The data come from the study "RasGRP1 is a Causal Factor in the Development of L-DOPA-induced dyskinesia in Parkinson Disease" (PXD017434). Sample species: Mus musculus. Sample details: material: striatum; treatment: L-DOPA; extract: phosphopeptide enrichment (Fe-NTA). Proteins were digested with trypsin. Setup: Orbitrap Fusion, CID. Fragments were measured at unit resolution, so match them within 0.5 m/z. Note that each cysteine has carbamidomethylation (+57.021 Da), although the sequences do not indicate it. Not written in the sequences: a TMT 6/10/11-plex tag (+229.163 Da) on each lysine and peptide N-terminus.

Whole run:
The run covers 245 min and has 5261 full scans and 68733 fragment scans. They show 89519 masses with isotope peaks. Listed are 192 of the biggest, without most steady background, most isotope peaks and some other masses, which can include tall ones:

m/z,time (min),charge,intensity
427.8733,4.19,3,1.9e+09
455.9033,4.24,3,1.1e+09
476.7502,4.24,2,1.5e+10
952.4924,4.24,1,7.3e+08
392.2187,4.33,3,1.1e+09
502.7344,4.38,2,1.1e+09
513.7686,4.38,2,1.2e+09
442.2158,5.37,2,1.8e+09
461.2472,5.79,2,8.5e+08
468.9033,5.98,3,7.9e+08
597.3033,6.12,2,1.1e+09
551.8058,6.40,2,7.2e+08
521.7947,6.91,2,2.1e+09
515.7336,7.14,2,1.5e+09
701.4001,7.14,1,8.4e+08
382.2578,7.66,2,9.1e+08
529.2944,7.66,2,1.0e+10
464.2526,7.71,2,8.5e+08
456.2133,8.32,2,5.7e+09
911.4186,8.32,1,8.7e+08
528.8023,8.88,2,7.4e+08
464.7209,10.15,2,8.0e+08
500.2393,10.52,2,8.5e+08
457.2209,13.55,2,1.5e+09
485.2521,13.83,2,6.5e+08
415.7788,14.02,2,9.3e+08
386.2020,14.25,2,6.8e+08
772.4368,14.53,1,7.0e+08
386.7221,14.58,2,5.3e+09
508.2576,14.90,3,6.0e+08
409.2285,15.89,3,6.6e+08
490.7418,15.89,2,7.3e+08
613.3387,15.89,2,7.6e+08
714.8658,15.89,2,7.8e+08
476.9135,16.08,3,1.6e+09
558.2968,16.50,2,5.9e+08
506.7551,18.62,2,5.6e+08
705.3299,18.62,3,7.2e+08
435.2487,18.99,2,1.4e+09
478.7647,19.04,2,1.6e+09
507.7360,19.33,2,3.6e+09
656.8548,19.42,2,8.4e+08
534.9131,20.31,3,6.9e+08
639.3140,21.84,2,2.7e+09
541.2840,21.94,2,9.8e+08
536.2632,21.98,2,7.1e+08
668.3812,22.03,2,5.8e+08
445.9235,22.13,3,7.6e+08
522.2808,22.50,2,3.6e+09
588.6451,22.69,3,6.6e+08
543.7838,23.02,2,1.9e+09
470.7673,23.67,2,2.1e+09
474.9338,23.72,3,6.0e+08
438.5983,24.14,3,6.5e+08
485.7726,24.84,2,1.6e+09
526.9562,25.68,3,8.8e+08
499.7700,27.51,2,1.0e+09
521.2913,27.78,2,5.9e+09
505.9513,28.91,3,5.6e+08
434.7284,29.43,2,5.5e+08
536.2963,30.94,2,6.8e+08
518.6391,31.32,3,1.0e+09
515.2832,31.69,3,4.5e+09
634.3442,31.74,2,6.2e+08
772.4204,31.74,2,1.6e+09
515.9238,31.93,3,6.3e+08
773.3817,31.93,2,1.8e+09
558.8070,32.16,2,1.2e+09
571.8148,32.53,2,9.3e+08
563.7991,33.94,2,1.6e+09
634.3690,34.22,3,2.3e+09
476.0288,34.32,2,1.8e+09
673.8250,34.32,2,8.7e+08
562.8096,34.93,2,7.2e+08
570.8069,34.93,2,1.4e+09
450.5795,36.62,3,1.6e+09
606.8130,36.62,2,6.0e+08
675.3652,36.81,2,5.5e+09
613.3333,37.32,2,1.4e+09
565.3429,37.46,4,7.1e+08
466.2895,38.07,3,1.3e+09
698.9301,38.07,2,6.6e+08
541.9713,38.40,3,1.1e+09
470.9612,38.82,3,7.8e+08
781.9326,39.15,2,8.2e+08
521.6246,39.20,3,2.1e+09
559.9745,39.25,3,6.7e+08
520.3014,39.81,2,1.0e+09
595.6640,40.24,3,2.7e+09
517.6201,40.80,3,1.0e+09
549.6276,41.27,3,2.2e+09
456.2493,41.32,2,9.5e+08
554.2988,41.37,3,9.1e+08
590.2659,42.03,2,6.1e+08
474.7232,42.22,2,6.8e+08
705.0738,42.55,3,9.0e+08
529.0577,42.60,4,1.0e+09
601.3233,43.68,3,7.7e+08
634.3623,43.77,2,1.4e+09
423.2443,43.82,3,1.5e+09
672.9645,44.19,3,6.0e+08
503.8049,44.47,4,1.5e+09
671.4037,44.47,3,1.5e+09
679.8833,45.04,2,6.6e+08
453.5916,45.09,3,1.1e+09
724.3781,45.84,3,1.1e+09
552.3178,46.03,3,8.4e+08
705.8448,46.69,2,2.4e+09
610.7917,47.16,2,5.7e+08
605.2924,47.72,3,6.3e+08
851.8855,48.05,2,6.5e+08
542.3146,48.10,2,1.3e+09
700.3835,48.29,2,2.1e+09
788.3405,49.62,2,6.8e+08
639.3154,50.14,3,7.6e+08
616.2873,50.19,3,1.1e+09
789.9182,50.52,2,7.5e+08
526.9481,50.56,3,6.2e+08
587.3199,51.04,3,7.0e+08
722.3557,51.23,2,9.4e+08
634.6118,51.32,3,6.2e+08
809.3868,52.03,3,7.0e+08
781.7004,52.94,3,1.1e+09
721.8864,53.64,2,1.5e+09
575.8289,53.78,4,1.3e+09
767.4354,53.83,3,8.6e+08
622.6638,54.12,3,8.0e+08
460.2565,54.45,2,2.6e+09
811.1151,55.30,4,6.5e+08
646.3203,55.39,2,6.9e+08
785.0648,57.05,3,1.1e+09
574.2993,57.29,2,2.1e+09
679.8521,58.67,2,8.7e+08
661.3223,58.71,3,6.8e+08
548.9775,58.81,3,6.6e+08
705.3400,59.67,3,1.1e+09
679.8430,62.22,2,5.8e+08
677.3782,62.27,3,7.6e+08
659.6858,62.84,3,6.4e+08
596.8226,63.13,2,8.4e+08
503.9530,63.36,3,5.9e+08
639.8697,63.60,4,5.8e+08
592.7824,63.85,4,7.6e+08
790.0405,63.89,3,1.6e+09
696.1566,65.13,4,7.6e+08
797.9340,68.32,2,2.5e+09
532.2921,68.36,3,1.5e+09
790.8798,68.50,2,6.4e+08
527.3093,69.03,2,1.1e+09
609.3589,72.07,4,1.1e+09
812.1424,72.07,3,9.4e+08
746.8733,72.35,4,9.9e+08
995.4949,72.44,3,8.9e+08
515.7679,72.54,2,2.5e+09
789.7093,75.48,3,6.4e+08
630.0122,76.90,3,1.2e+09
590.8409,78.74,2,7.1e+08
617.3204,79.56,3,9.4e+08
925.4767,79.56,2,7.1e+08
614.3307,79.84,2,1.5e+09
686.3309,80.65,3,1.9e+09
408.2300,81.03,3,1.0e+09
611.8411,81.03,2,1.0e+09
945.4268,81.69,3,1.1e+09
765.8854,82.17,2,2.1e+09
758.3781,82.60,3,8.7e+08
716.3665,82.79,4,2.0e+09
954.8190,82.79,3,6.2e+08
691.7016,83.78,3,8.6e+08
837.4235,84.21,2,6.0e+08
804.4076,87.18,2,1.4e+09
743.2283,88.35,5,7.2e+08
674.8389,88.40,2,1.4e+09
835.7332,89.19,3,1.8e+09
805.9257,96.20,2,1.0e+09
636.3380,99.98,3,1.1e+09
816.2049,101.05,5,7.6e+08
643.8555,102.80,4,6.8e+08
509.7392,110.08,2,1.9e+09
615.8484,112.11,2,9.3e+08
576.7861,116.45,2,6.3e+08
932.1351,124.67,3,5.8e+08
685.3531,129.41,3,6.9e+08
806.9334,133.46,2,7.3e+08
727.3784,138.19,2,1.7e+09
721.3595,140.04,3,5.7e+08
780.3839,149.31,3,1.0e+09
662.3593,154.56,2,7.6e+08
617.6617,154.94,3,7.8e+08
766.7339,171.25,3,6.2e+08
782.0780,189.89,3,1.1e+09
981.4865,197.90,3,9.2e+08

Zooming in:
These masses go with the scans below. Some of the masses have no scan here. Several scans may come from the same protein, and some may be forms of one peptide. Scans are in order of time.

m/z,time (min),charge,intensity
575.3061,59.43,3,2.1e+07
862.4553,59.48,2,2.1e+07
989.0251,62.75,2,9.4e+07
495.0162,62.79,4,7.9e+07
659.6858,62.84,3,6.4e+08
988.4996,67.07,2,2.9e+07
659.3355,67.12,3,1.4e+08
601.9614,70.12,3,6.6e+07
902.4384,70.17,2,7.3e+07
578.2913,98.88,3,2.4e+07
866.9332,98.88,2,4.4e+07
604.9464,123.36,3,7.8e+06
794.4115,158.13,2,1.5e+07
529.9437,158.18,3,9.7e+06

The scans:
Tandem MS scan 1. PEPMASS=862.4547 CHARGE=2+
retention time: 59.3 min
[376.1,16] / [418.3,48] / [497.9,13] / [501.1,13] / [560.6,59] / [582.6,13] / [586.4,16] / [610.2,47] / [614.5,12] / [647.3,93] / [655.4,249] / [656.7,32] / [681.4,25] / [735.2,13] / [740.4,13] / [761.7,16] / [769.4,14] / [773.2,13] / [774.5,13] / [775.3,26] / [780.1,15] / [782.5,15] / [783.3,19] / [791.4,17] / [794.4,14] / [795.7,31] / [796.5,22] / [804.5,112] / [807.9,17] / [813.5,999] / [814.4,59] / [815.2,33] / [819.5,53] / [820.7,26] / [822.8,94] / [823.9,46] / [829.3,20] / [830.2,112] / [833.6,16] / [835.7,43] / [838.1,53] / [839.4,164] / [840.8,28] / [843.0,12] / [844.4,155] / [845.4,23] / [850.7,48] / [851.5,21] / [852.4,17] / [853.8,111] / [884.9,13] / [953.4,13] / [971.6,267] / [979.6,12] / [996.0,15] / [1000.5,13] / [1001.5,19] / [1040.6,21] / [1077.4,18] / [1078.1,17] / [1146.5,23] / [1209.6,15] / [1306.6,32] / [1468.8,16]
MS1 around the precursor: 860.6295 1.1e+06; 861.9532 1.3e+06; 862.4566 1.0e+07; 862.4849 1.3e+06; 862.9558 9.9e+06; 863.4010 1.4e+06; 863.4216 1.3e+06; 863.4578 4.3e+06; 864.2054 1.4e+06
Leading candidate: STPAS(ph)PVQSPSK (high)
Assigned peaks: 418.3 b2; 647.3 y4; 655.4 b5-H3PO4; 775.3 y5; 813.5 precursor-H3PO4++; 971.6 y7; 1040.6 y8-H3PO4; 1146.5 b9-H2O; 1306.6 y10

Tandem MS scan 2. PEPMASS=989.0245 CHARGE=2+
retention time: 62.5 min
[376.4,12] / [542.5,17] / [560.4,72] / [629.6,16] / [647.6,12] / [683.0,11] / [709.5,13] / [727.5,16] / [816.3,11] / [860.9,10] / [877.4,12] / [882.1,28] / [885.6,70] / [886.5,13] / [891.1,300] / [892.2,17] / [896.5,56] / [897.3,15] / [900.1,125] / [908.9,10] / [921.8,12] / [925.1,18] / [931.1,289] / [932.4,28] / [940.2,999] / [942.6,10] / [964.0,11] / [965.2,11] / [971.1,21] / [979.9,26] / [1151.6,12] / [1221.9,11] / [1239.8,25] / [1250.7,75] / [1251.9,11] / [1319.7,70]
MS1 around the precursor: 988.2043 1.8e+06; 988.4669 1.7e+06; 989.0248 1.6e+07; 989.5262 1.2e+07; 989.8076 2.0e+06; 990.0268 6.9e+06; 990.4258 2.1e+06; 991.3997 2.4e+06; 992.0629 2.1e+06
Leading candidate: AGTKS(ph)PAVS(ph)PSK (fairly high)
Assigned peaks: 560.4 y3; 885.6 b5-H3PO4; 886.5 b5-H3PO4 13C; 896.5 y7-H3PO4; 940.2 precursor-H3PO4++; 979.9 precursor-H2O++; 1250.7 b8; 1319.7 b9-H3PO4

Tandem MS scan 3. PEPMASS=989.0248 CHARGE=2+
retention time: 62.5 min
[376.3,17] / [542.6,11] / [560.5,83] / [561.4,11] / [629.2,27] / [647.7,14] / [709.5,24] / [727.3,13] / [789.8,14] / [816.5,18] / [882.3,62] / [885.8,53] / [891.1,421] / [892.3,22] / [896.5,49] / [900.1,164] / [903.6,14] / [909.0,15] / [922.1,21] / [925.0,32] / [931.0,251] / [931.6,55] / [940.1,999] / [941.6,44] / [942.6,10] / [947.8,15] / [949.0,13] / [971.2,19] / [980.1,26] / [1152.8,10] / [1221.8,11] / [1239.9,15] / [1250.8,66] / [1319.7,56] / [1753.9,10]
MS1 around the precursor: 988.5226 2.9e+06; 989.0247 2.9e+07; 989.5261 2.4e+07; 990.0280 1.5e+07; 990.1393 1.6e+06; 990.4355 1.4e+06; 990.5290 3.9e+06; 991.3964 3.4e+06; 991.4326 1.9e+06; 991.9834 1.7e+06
Leading candidate: AGTKS(ph)PAVS(ph)PSK (fairly high)
Assigned peaks: 376.3 y1; 560.5 y3; 561.4 y3 13C; 629.2 y4-H3PO4; 727.3 y4; 816.5 b4; 885.8 b5-H3PO4; 896.5 y7-H3PO4; 940.1 precursor-H3PO4++; 980.1 precursor-H2O++; 1152.8 b8-H3PO4; 1250.8 b8; 1319.7 b9-H3PO4

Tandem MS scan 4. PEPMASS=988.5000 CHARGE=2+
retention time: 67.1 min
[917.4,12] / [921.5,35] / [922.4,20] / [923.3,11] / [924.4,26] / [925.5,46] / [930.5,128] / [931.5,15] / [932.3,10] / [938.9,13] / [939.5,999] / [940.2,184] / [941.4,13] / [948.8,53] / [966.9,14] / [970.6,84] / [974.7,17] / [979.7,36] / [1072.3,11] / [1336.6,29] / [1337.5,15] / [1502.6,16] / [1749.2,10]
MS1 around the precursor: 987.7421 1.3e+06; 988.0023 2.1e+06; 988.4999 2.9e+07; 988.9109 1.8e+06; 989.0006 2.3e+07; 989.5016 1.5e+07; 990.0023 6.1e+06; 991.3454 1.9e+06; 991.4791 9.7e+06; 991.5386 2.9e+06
Leading candidate: SRS(ph)PSTESQLMSK (medium) or S(ph)RSPSTESQLMSK (very low)
Same sequence; the site is what is uncertain.
Assigned peaks (first sequence): 925.5 b6; 939.5 precursor-H3PO4++; 979.7 precursor-H2O++; 1336.6 y10; 1337.5 y10 13C; 1502.6 b12-H3PO4

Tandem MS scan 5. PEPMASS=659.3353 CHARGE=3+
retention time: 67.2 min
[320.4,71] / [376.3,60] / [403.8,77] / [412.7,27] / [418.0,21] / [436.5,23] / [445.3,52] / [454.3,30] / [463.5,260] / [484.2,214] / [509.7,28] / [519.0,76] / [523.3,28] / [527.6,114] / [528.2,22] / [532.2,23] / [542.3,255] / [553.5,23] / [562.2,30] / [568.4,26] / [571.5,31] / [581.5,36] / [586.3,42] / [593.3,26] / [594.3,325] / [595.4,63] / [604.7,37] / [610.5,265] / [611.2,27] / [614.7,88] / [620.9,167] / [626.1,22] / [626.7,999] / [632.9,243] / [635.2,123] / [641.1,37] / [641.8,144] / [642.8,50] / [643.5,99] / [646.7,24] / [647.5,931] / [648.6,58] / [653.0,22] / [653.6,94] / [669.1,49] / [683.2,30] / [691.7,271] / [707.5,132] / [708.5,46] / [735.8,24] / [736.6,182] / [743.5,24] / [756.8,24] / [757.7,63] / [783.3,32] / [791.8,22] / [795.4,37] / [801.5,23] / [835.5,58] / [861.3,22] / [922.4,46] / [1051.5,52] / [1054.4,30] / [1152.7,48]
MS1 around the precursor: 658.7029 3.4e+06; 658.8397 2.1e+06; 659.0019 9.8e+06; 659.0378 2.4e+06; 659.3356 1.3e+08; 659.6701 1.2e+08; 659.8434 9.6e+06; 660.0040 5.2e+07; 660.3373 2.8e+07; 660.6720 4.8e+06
Leading candidate: SRS(ph)PSTESQLMSK (medium) or S(ph)RSPSTESQLMSK (very low)
Same sequence; the site is what is uncertain.
Assigned peaks (first sequence): 320.4 b4-H3PO4++; 376.3 y1; 463.5 y2 or b6++; 527.6 b7++; 542.3 b3-H3PO4; 571.5 b8++; 586.3 b9-H3PO4++; 594.3 y3; 595.4 y3 13C; 626.7 precursor-H3PO4+++; 635.2 b9++; 653.6 precursor-H2O+++; 691.7 b10++; 707.5 y4; 835.5 y5; 1051.5 y7; 1054.4 b7; 1152.7 y8

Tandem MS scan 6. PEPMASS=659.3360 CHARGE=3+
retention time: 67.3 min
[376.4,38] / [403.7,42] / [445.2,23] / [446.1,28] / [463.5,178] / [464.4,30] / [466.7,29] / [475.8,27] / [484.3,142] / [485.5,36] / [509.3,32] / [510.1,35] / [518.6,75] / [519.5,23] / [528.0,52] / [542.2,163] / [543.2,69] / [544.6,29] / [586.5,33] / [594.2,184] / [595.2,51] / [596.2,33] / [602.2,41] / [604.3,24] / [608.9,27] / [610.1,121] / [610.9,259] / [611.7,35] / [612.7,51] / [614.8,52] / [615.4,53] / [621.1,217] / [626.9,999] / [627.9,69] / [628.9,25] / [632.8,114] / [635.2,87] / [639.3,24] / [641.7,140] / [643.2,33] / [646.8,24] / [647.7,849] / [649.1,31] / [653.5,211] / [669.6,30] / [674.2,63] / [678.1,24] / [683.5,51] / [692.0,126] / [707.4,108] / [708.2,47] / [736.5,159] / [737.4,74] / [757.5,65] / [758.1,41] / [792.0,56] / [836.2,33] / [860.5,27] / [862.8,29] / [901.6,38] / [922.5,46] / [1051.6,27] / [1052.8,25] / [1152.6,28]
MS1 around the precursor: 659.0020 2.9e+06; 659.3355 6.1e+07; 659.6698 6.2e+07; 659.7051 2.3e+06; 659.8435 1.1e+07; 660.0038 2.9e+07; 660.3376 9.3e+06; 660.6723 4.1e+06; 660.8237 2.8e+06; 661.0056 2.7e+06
Leading candidate: SRS(ph)PSTESQLMSK (low) or SRSPS(ph)TESQLMSK (very low) or S(ph)RSPSTESQLMSK (very low) or SRSPST(ph)ESQLMSK (very low)
Same sequence; the site is what is uncertain.
Assigned peaks (first sequence): 463.5 y2 or b6++; 542.2 b3-H3PO4; 543.2 b3-H3PO4 13C; 586.5 b9-H3PO4++; 594.2 y3; 595.2 y3 13C; 626.9 precursor-H3PO4+++; 635.2 b9++; 639.3 b4-H3PO4; 653.5 precursor-H2O+++; 692.0 b10++; 707.4 y4; 757.5 b11++; 922.5 y6; 1051.6 y7; 1152.6 y8

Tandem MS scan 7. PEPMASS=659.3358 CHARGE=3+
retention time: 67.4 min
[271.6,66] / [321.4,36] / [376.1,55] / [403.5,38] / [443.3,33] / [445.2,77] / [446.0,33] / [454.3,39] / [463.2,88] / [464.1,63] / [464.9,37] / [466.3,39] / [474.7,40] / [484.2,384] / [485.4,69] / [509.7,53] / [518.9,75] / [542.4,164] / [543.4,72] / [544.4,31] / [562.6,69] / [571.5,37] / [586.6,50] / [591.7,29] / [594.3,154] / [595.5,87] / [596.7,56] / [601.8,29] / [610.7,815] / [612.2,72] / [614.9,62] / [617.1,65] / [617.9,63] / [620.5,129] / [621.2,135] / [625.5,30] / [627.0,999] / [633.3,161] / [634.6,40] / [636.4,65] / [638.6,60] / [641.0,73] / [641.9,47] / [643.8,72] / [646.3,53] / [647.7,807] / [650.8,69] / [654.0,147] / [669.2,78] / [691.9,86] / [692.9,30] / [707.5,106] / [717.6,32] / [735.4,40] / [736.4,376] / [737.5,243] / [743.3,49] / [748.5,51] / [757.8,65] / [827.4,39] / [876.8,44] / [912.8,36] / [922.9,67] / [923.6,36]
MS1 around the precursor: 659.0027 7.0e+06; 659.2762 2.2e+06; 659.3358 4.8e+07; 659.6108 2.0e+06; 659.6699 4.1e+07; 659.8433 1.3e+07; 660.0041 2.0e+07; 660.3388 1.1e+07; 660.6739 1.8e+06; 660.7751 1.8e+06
Leading candidate: SRS(ph)PSTESQLMSK (low) or SRSPSTES(ph)QLMSK (very low) or SRSPS(ph)TESQLMSK (very low) or SRSPST(ph)ESQLMSK (very low)
Same sequence; the site is what is uncertain.
Assigned peaks (first sequence): 271.6 b3-H3PO4++; 376.1 y1; 463.2 y2 or b6++; 542.4 b3-H3PO4; 543.4 b3-H3PO4 13C; 586.6 b9-H3PO4++; 594.3 y3; 620.5 y9++; 627.0 precursor-H3PO4+++; 691.9 b10++; 707.5 y4; 827.4 b6-H3PO4

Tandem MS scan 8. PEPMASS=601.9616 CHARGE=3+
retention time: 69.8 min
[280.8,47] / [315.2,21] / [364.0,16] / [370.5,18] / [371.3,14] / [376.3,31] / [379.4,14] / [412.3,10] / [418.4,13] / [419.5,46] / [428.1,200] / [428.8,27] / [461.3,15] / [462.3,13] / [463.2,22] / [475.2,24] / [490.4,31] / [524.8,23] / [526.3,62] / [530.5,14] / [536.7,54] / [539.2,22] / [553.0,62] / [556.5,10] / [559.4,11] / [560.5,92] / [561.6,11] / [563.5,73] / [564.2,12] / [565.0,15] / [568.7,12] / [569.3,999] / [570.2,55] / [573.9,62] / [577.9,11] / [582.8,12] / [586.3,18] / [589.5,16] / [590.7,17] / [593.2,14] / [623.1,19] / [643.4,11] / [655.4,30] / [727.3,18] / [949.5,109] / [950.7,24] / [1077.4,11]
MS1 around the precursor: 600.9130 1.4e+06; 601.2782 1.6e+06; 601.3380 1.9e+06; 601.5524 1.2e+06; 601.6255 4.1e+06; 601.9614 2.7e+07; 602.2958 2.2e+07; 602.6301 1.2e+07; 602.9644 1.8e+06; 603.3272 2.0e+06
Leading candidate: STPAS(ph)PVQS(ph)PSK (fairly high)
Assigned peaks: 280.8 y3++; 315.2 y4-H3PO4++; 376.3 y1; 428.1 y5++; 463.2 y2; 475.2 b7++; 490.4 b8-H3PO4++; 526.3 y7++; 539.2 b8++; 560.5 y3; 561.6 y3 13C; 569.3 precursor-H3PO4+++; 573.9 b9-H3PO4++; 655.4 b5-H3PO4; 949.5 b7; 950.7 b7 13C

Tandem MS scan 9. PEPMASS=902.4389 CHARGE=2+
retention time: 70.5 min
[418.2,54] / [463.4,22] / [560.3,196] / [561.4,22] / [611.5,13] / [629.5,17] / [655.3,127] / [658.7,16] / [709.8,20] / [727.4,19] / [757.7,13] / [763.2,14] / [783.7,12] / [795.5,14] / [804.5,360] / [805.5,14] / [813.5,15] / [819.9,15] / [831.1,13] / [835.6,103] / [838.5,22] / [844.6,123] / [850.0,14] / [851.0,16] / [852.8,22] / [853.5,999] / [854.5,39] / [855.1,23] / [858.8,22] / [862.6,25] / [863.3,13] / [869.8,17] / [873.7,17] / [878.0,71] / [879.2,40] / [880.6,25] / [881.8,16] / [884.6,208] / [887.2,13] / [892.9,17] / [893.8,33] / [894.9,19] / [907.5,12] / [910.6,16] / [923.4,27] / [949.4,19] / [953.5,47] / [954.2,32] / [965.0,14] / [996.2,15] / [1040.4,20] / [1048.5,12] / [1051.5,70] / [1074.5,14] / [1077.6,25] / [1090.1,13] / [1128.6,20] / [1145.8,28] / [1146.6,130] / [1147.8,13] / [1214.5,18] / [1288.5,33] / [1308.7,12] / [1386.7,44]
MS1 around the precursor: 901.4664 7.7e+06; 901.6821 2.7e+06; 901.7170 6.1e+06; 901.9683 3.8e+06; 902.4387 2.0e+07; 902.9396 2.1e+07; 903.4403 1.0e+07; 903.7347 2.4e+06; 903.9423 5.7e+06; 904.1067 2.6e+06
Compared with scan 1, the neutral mass is about 79.97 Da heavier. Shared peaks include that scan's b2. Moved by the same mass: scan 1's y7 to 1051.5, y10 to 1386.7.
Leading candidate: STPAS(ph)PVQS(ph)PSK (high)
Assigned peaks: 418.2 b2; 463.4 y2; 560.3 y3; 561.4 y3 13C; 655.3 b5-H3PO4; 838.5 y5-NH3; 853.5 precursor-H3PO4++; 953.5 y7-H3PO4; 1051.5 y7; 1077.6 b8; 1146.6 b9-H3PO4; 1147.8 b9-H3PO4 13C; 1288.5 y10-H3PO4; 1386.7 y10

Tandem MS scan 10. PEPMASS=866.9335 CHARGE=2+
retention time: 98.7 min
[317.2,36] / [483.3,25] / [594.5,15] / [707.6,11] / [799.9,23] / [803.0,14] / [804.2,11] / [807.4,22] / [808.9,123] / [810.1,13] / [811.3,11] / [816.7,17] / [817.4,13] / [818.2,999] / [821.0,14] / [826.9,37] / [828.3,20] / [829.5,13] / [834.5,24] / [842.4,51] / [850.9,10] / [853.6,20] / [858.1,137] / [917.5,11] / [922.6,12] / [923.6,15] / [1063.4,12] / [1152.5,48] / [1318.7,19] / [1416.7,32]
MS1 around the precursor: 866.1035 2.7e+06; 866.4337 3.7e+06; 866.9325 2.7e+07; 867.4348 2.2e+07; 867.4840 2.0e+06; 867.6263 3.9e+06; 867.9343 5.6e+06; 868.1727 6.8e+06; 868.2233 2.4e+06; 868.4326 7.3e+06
Leading candidate: SPS(ph)TESQLMSK (fairly high)
Assigned peaks: 317.2 b1; 483.3 b3-H3PO4; 818.2 precursor-H3PO4++; 858.1 precursor-H2O++; 1152.5 y8; 1318.7 y10-H3PO4; 1416.7 y10

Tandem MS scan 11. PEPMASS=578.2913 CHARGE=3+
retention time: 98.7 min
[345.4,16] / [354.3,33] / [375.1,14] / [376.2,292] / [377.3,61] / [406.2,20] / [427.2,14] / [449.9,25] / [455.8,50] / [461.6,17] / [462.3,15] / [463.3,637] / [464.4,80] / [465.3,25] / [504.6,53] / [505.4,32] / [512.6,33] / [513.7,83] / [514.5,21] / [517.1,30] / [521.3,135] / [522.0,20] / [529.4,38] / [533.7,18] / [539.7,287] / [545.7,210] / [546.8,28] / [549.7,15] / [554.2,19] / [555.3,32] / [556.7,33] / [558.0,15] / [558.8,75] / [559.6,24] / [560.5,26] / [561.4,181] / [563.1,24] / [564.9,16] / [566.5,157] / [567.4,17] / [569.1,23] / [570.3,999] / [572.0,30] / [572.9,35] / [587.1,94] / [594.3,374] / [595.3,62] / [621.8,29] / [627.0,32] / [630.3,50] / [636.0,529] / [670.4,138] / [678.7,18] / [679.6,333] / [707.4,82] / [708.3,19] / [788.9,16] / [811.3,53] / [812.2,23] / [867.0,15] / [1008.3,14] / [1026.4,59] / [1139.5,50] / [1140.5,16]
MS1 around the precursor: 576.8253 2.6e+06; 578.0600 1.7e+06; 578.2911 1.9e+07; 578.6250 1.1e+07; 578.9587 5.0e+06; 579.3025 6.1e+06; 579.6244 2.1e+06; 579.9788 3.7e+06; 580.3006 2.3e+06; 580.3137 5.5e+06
Leading candidate: S(ph)PSTESQLMSK (medium) or SPS(ph)TESQLMSK (very low) or SPST(ph)ESQLMSK (very low)
Same sequence; the site is what is uncertain.
Assigned peaks (first sequence): 354.3 y4++; 376.2 y1; 377.3 y1 13C; 406.2 b5++; 449.9 b6++; 463.3 y2; 464.4 y2 13C; 513.7 b7++; 521.3 b8-H3PO4++; 545.7 precursor-H3PO4+++; 561.4 b8-H2O++; 563.1 b3-H2O; 570.3 b8++; 587.1 b9-H3PO4++; 594.3 y3; 595.3 y3 13C; 630.3 b10-H3PO4++; 636.0 b9++; 670.4 b10-H2O++; 679.6 b10++; 707.4 y4; 708.3 y4 13C; 811.3 b5; 812.2 b5 13C; 1026.4 b7; 1139.5 b8; 1140.5 b8 13C

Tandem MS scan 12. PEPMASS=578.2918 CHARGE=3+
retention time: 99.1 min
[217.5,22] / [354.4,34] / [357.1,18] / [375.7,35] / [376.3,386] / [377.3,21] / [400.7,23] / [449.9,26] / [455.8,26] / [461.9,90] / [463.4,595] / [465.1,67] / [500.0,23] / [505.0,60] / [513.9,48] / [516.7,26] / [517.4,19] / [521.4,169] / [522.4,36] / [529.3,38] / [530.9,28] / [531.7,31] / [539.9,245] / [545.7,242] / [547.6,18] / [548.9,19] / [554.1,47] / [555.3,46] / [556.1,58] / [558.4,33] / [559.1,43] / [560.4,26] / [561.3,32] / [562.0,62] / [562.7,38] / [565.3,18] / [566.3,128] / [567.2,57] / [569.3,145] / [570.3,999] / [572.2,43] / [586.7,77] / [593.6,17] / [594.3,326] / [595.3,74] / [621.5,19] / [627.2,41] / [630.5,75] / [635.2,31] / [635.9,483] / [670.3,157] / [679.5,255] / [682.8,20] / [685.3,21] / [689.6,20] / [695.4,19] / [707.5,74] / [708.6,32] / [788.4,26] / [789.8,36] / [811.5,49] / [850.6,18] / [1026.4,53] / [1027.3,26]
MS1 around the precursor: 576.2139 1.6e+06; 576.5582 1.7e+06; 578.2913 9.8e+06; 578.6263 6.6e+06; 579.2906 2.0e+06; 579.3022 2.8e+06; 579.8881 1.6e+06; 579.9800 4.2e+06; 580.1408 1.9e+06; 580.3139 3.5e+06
Leading candidate: S(ph)PSTESQLMSK (low) or SPS(ph)TESQLMSK (very low) or SPST(ph)ESQLMSK (very low)
Same sequence; the site is what is uncertain.
Assigned peaks (first sequence): 376.3 y1; 377.3 y1 13C; 449.9 b6++; 461.9 y6++; 463.4 y2; 513.9 b7++; 521.4 b8-H3PO4++; 545.7 precursor-H3PO4+++; 570.3 b8++; 594.3 y3; 595.3 y3 13C; 630.5 b10-H3PO4++; 635.9 b9++; 670.3 b10-H2O++; 679.5 b10++; 707.5 y4; 708.6 y4 13C; 811.5 b5; 1026.4 b7; 1027.3 b7 13C

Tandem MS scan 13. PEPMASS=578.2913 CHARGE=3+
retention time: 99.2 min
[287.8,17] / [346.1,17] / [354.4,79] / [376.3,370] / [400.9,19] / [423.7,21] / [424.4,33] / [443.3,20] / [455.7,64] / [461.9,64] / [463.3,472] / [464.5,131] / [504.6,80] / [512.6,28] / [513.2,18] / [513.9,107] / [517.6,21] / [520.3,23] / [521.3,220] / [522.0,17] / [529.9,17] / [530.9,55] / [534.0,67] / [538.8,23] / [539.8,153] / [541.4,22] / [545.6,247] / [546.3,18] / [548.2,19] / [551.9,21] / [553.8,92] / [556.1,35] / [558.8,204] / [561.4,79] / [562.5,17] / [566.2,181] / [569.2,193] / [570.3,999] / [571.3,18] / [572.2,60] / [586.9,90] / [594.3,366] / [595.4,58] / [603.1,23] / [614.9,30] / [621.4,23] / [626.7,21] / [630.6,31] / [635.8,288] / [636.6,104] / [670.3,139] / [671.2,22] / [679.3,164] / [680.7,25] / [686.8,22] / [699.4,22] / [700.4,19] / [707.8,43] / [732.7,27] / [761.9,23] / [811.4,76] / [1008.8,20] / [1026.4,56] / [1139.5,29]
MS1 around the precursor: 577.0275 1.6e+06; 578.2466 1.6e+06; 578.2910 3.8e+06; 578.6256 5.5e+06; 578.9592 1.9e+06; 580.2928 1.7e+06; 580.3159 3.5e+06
Leading candidate: S(ph)PSTESQLMSK (low) or SPS(ph)TESQLMSK (very low) or SPST(ph)ESQLMSK (very low)
Same sequence; the site is what is uncertain.
Assigned peaks (first sequence): 354.4 y4++; 376.3 y1; 461.9 y6++; 463.3 y2; 464.5 y2 13C; 513.9 b7++; 521.3 b8-H3PO4++; 545.6 precursor-H3PO4+++; 570.3 b8++; 586.9 b9-H3PO4++; 594.3 y3; 595.4 y3 13C; 630.6 b10-H3PO4++; 635.8 b9++; 670.3 b10-H2O++; 679.3 b10++; 811.4 b5; 1026.4 b7; 1139.5 b8

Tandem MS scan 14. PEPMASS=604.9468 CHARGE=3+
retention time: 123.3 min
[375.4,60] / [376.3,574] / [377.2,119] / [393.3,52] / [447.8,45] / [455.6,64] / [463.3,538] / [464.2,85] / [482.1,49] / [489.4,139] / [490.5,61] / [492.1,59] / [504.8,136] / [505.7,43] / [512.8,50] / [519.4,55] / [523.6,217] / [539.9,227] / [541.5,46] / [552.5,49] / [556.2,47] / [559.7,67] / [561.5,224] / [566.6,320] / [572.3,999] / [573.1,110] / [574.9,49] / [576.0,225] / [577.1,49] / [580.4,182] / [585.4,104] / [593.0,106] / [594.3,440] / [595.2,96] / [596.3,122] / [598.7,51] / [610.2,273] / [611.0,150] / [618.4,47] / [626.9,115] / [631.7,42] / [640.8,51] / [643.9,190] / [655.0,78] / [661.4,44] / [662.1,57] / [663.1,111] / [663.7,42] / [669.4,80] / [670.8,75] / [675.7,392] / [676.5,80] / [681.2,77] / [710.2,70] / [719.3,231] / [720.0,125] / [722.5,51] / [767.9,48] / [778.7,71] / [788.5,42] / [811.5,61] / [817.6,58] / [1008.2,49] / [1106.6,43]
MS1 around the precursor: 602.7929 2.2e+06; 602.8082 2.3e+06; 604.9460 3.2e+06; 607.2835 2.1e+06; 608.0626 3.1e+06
Leading candidate: S(ph)PSTES(ph)QLMSK (low) or SPS(ph)TES(ph)QLMSK (very low) or S(ph)PST(ph)ESQLMSK (very low) or S(ph)PS(ph)TESQLMSK (very low)
Same sequence; the site is what is uncertain.
Assigned peaks (first sequence): 376.3 y1; 377.2 y1 13C; 463.3 y2; 464.2 y2 13C; 504.8 b7-H3PO4++; 561.5 b8-H3PO4++; 566.6 y7++; 572.3 precursor-H3PO4+++; 594.3 y3; 595.2 y3 13C; 610.2 b8++; 626.9 b9-H3PO4++; 675.7 b9++; 719.3 b10++; 811.5 b5

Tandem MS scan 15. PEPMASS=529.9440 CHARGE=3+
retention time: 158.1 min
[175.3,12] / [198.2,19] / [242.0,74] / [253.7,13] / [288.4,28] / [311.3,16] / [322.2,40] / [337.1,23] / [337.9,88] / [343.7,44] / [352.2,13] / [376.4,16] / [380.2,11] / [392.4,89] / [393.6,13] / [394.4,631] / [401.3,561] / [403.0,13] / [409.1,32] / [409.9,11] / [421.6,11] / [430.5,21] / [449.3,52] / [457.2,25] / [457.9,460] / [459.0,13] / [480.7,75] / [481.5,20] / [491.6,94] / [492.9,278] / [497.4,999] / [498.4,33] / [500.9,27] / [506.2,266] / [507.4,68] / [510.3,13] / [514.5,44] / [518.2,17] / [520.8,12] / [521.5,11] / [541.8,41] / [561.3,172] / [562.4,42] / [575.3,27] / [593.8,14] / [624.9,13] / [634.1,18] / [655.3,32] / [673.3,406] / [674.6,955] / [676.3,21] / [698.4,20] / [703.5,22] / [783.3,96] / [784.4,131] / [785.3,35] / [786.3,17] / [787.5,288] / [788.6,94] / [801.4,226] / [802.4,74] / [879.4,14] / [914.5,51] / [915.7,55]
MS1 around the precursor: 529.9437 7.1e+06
Leading candidate: VTMILQS(ph)PSFR (high)
Assigned peaks: 288.4 y5-H3PO4++; 322.2 y2; 337.1 y5++; 392.4 y6-H2O++ or y3-NH3; 394.4 b5++; 401.3 y6++; 430.5 b2; 457.9 y7++; 492.9 b7-H3PO4++; 497.4 precursor-H3PO4+++; 506.2 y4; 507.4 y4 13C; 514.5 y8++; 561.3 b3; 562.4 b3 13C; 575.3 y5-H3PO4; 655.3 y5-H2O; 673.3 y5; 674.6 b4; 698.4 b10-H2O++; 703.5 y6-H3PO4; 783.3 y6-H2O; 784.4 y6-NH3; 785.3 y6-NH3 13C; 787.5 b5; 788.6 b5 13C; 801.4 y6; 802.4 y6 13C; 914.5 y7; 915.7 b6

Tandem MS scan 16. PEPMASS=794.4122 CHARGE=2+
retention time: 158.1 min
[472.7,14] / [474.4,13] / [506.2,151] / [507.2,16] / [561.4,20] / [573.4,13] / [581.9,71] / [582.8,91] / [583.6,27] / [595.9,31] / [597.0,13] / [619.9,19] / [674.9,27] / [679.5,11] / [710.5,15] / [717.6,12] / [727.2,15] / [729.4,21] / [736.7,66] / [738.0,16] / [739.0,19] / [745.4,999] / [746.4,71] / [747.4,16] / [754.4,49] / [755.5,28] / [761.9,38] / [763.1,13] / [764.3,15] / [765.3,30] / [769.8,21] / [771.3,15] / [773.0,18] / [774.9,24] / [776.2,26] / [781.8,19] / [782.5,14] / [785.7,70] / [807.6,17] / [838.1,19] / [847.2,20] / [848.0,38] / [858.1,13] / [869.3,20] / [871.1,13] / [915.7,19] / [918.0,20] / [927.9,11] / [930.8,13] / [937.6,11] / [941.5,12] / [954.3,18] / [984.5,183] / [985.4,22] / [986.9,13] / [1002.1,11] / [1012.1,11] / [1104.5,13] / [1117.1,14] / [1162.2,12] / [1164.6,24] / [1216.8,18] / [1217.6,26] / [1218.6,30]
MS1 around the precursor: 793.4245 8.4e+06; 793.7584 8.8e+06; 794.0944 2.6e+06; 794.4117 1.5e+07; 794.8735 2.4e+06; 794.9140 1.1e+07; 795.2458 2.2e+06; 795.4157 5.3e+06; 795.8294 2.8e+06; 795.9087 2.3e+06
Leading candidate: VTMILQS(ph)PSFR (fairly high)
Assigned peaks: 506.2 y4; 507.2 y4 13C; 561.4 b3; 745.4 precursor-H3PO4++; 984.5 b7-H3PO4; 985.4 b7-H3PO4 13C

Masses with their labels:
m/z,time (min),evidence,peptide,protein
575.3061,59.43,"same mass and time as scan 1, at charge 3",STPAS(ph)PVQSPSK,Add2
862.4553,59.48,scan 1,STPAS(ph)PVQSPSK,Add2
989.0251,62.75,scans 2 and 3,AGTKS(ph)PAVS(ph)PSK,Add2
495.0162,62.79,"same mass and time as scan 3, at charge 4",AGTKS(ph)PAVS(ph)PSK,Add2
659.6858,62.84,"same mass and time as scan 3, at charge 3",AGTKS(ph)PAVS(ph)PSK,Add2
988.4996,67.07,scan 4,SRS(ph)PSTESQLMSK (site uncertain),Add2
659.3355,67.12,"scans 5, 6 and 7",SRS(ph)PSTESQLMSK (site uncertain),Add2
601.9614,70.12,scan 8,STPAS(ph)PVQS(ph)PSK,Add2
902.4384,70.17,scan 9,STPAS(ph)PVQS(ph)PSK,Add2
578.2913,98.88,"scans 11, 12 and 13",S(ph)PSTESQLMSK (site uncertain),Add2
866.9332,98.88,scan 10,SPS(ph)TESQLMSK,Add2
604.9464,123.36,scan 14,S(ph)PSTES(ph)QLMSK (site uncertain),Add2
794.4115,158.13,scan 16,VTMILQS(ph)PSFR,Add2
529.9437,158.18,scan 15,VTMILQS(ph)PSFR,Add2

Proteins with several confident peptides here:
- Scans 1, 2, 3, 4, 5, 6, 7, 8, 9, 10, 11, 12, 13, 14, 15 and 16: 5 peptides of Beta-adducin (Add2, Q9QYB8). These scans cover residues 54-64, 528-540 and 598-621 of its 725 residues.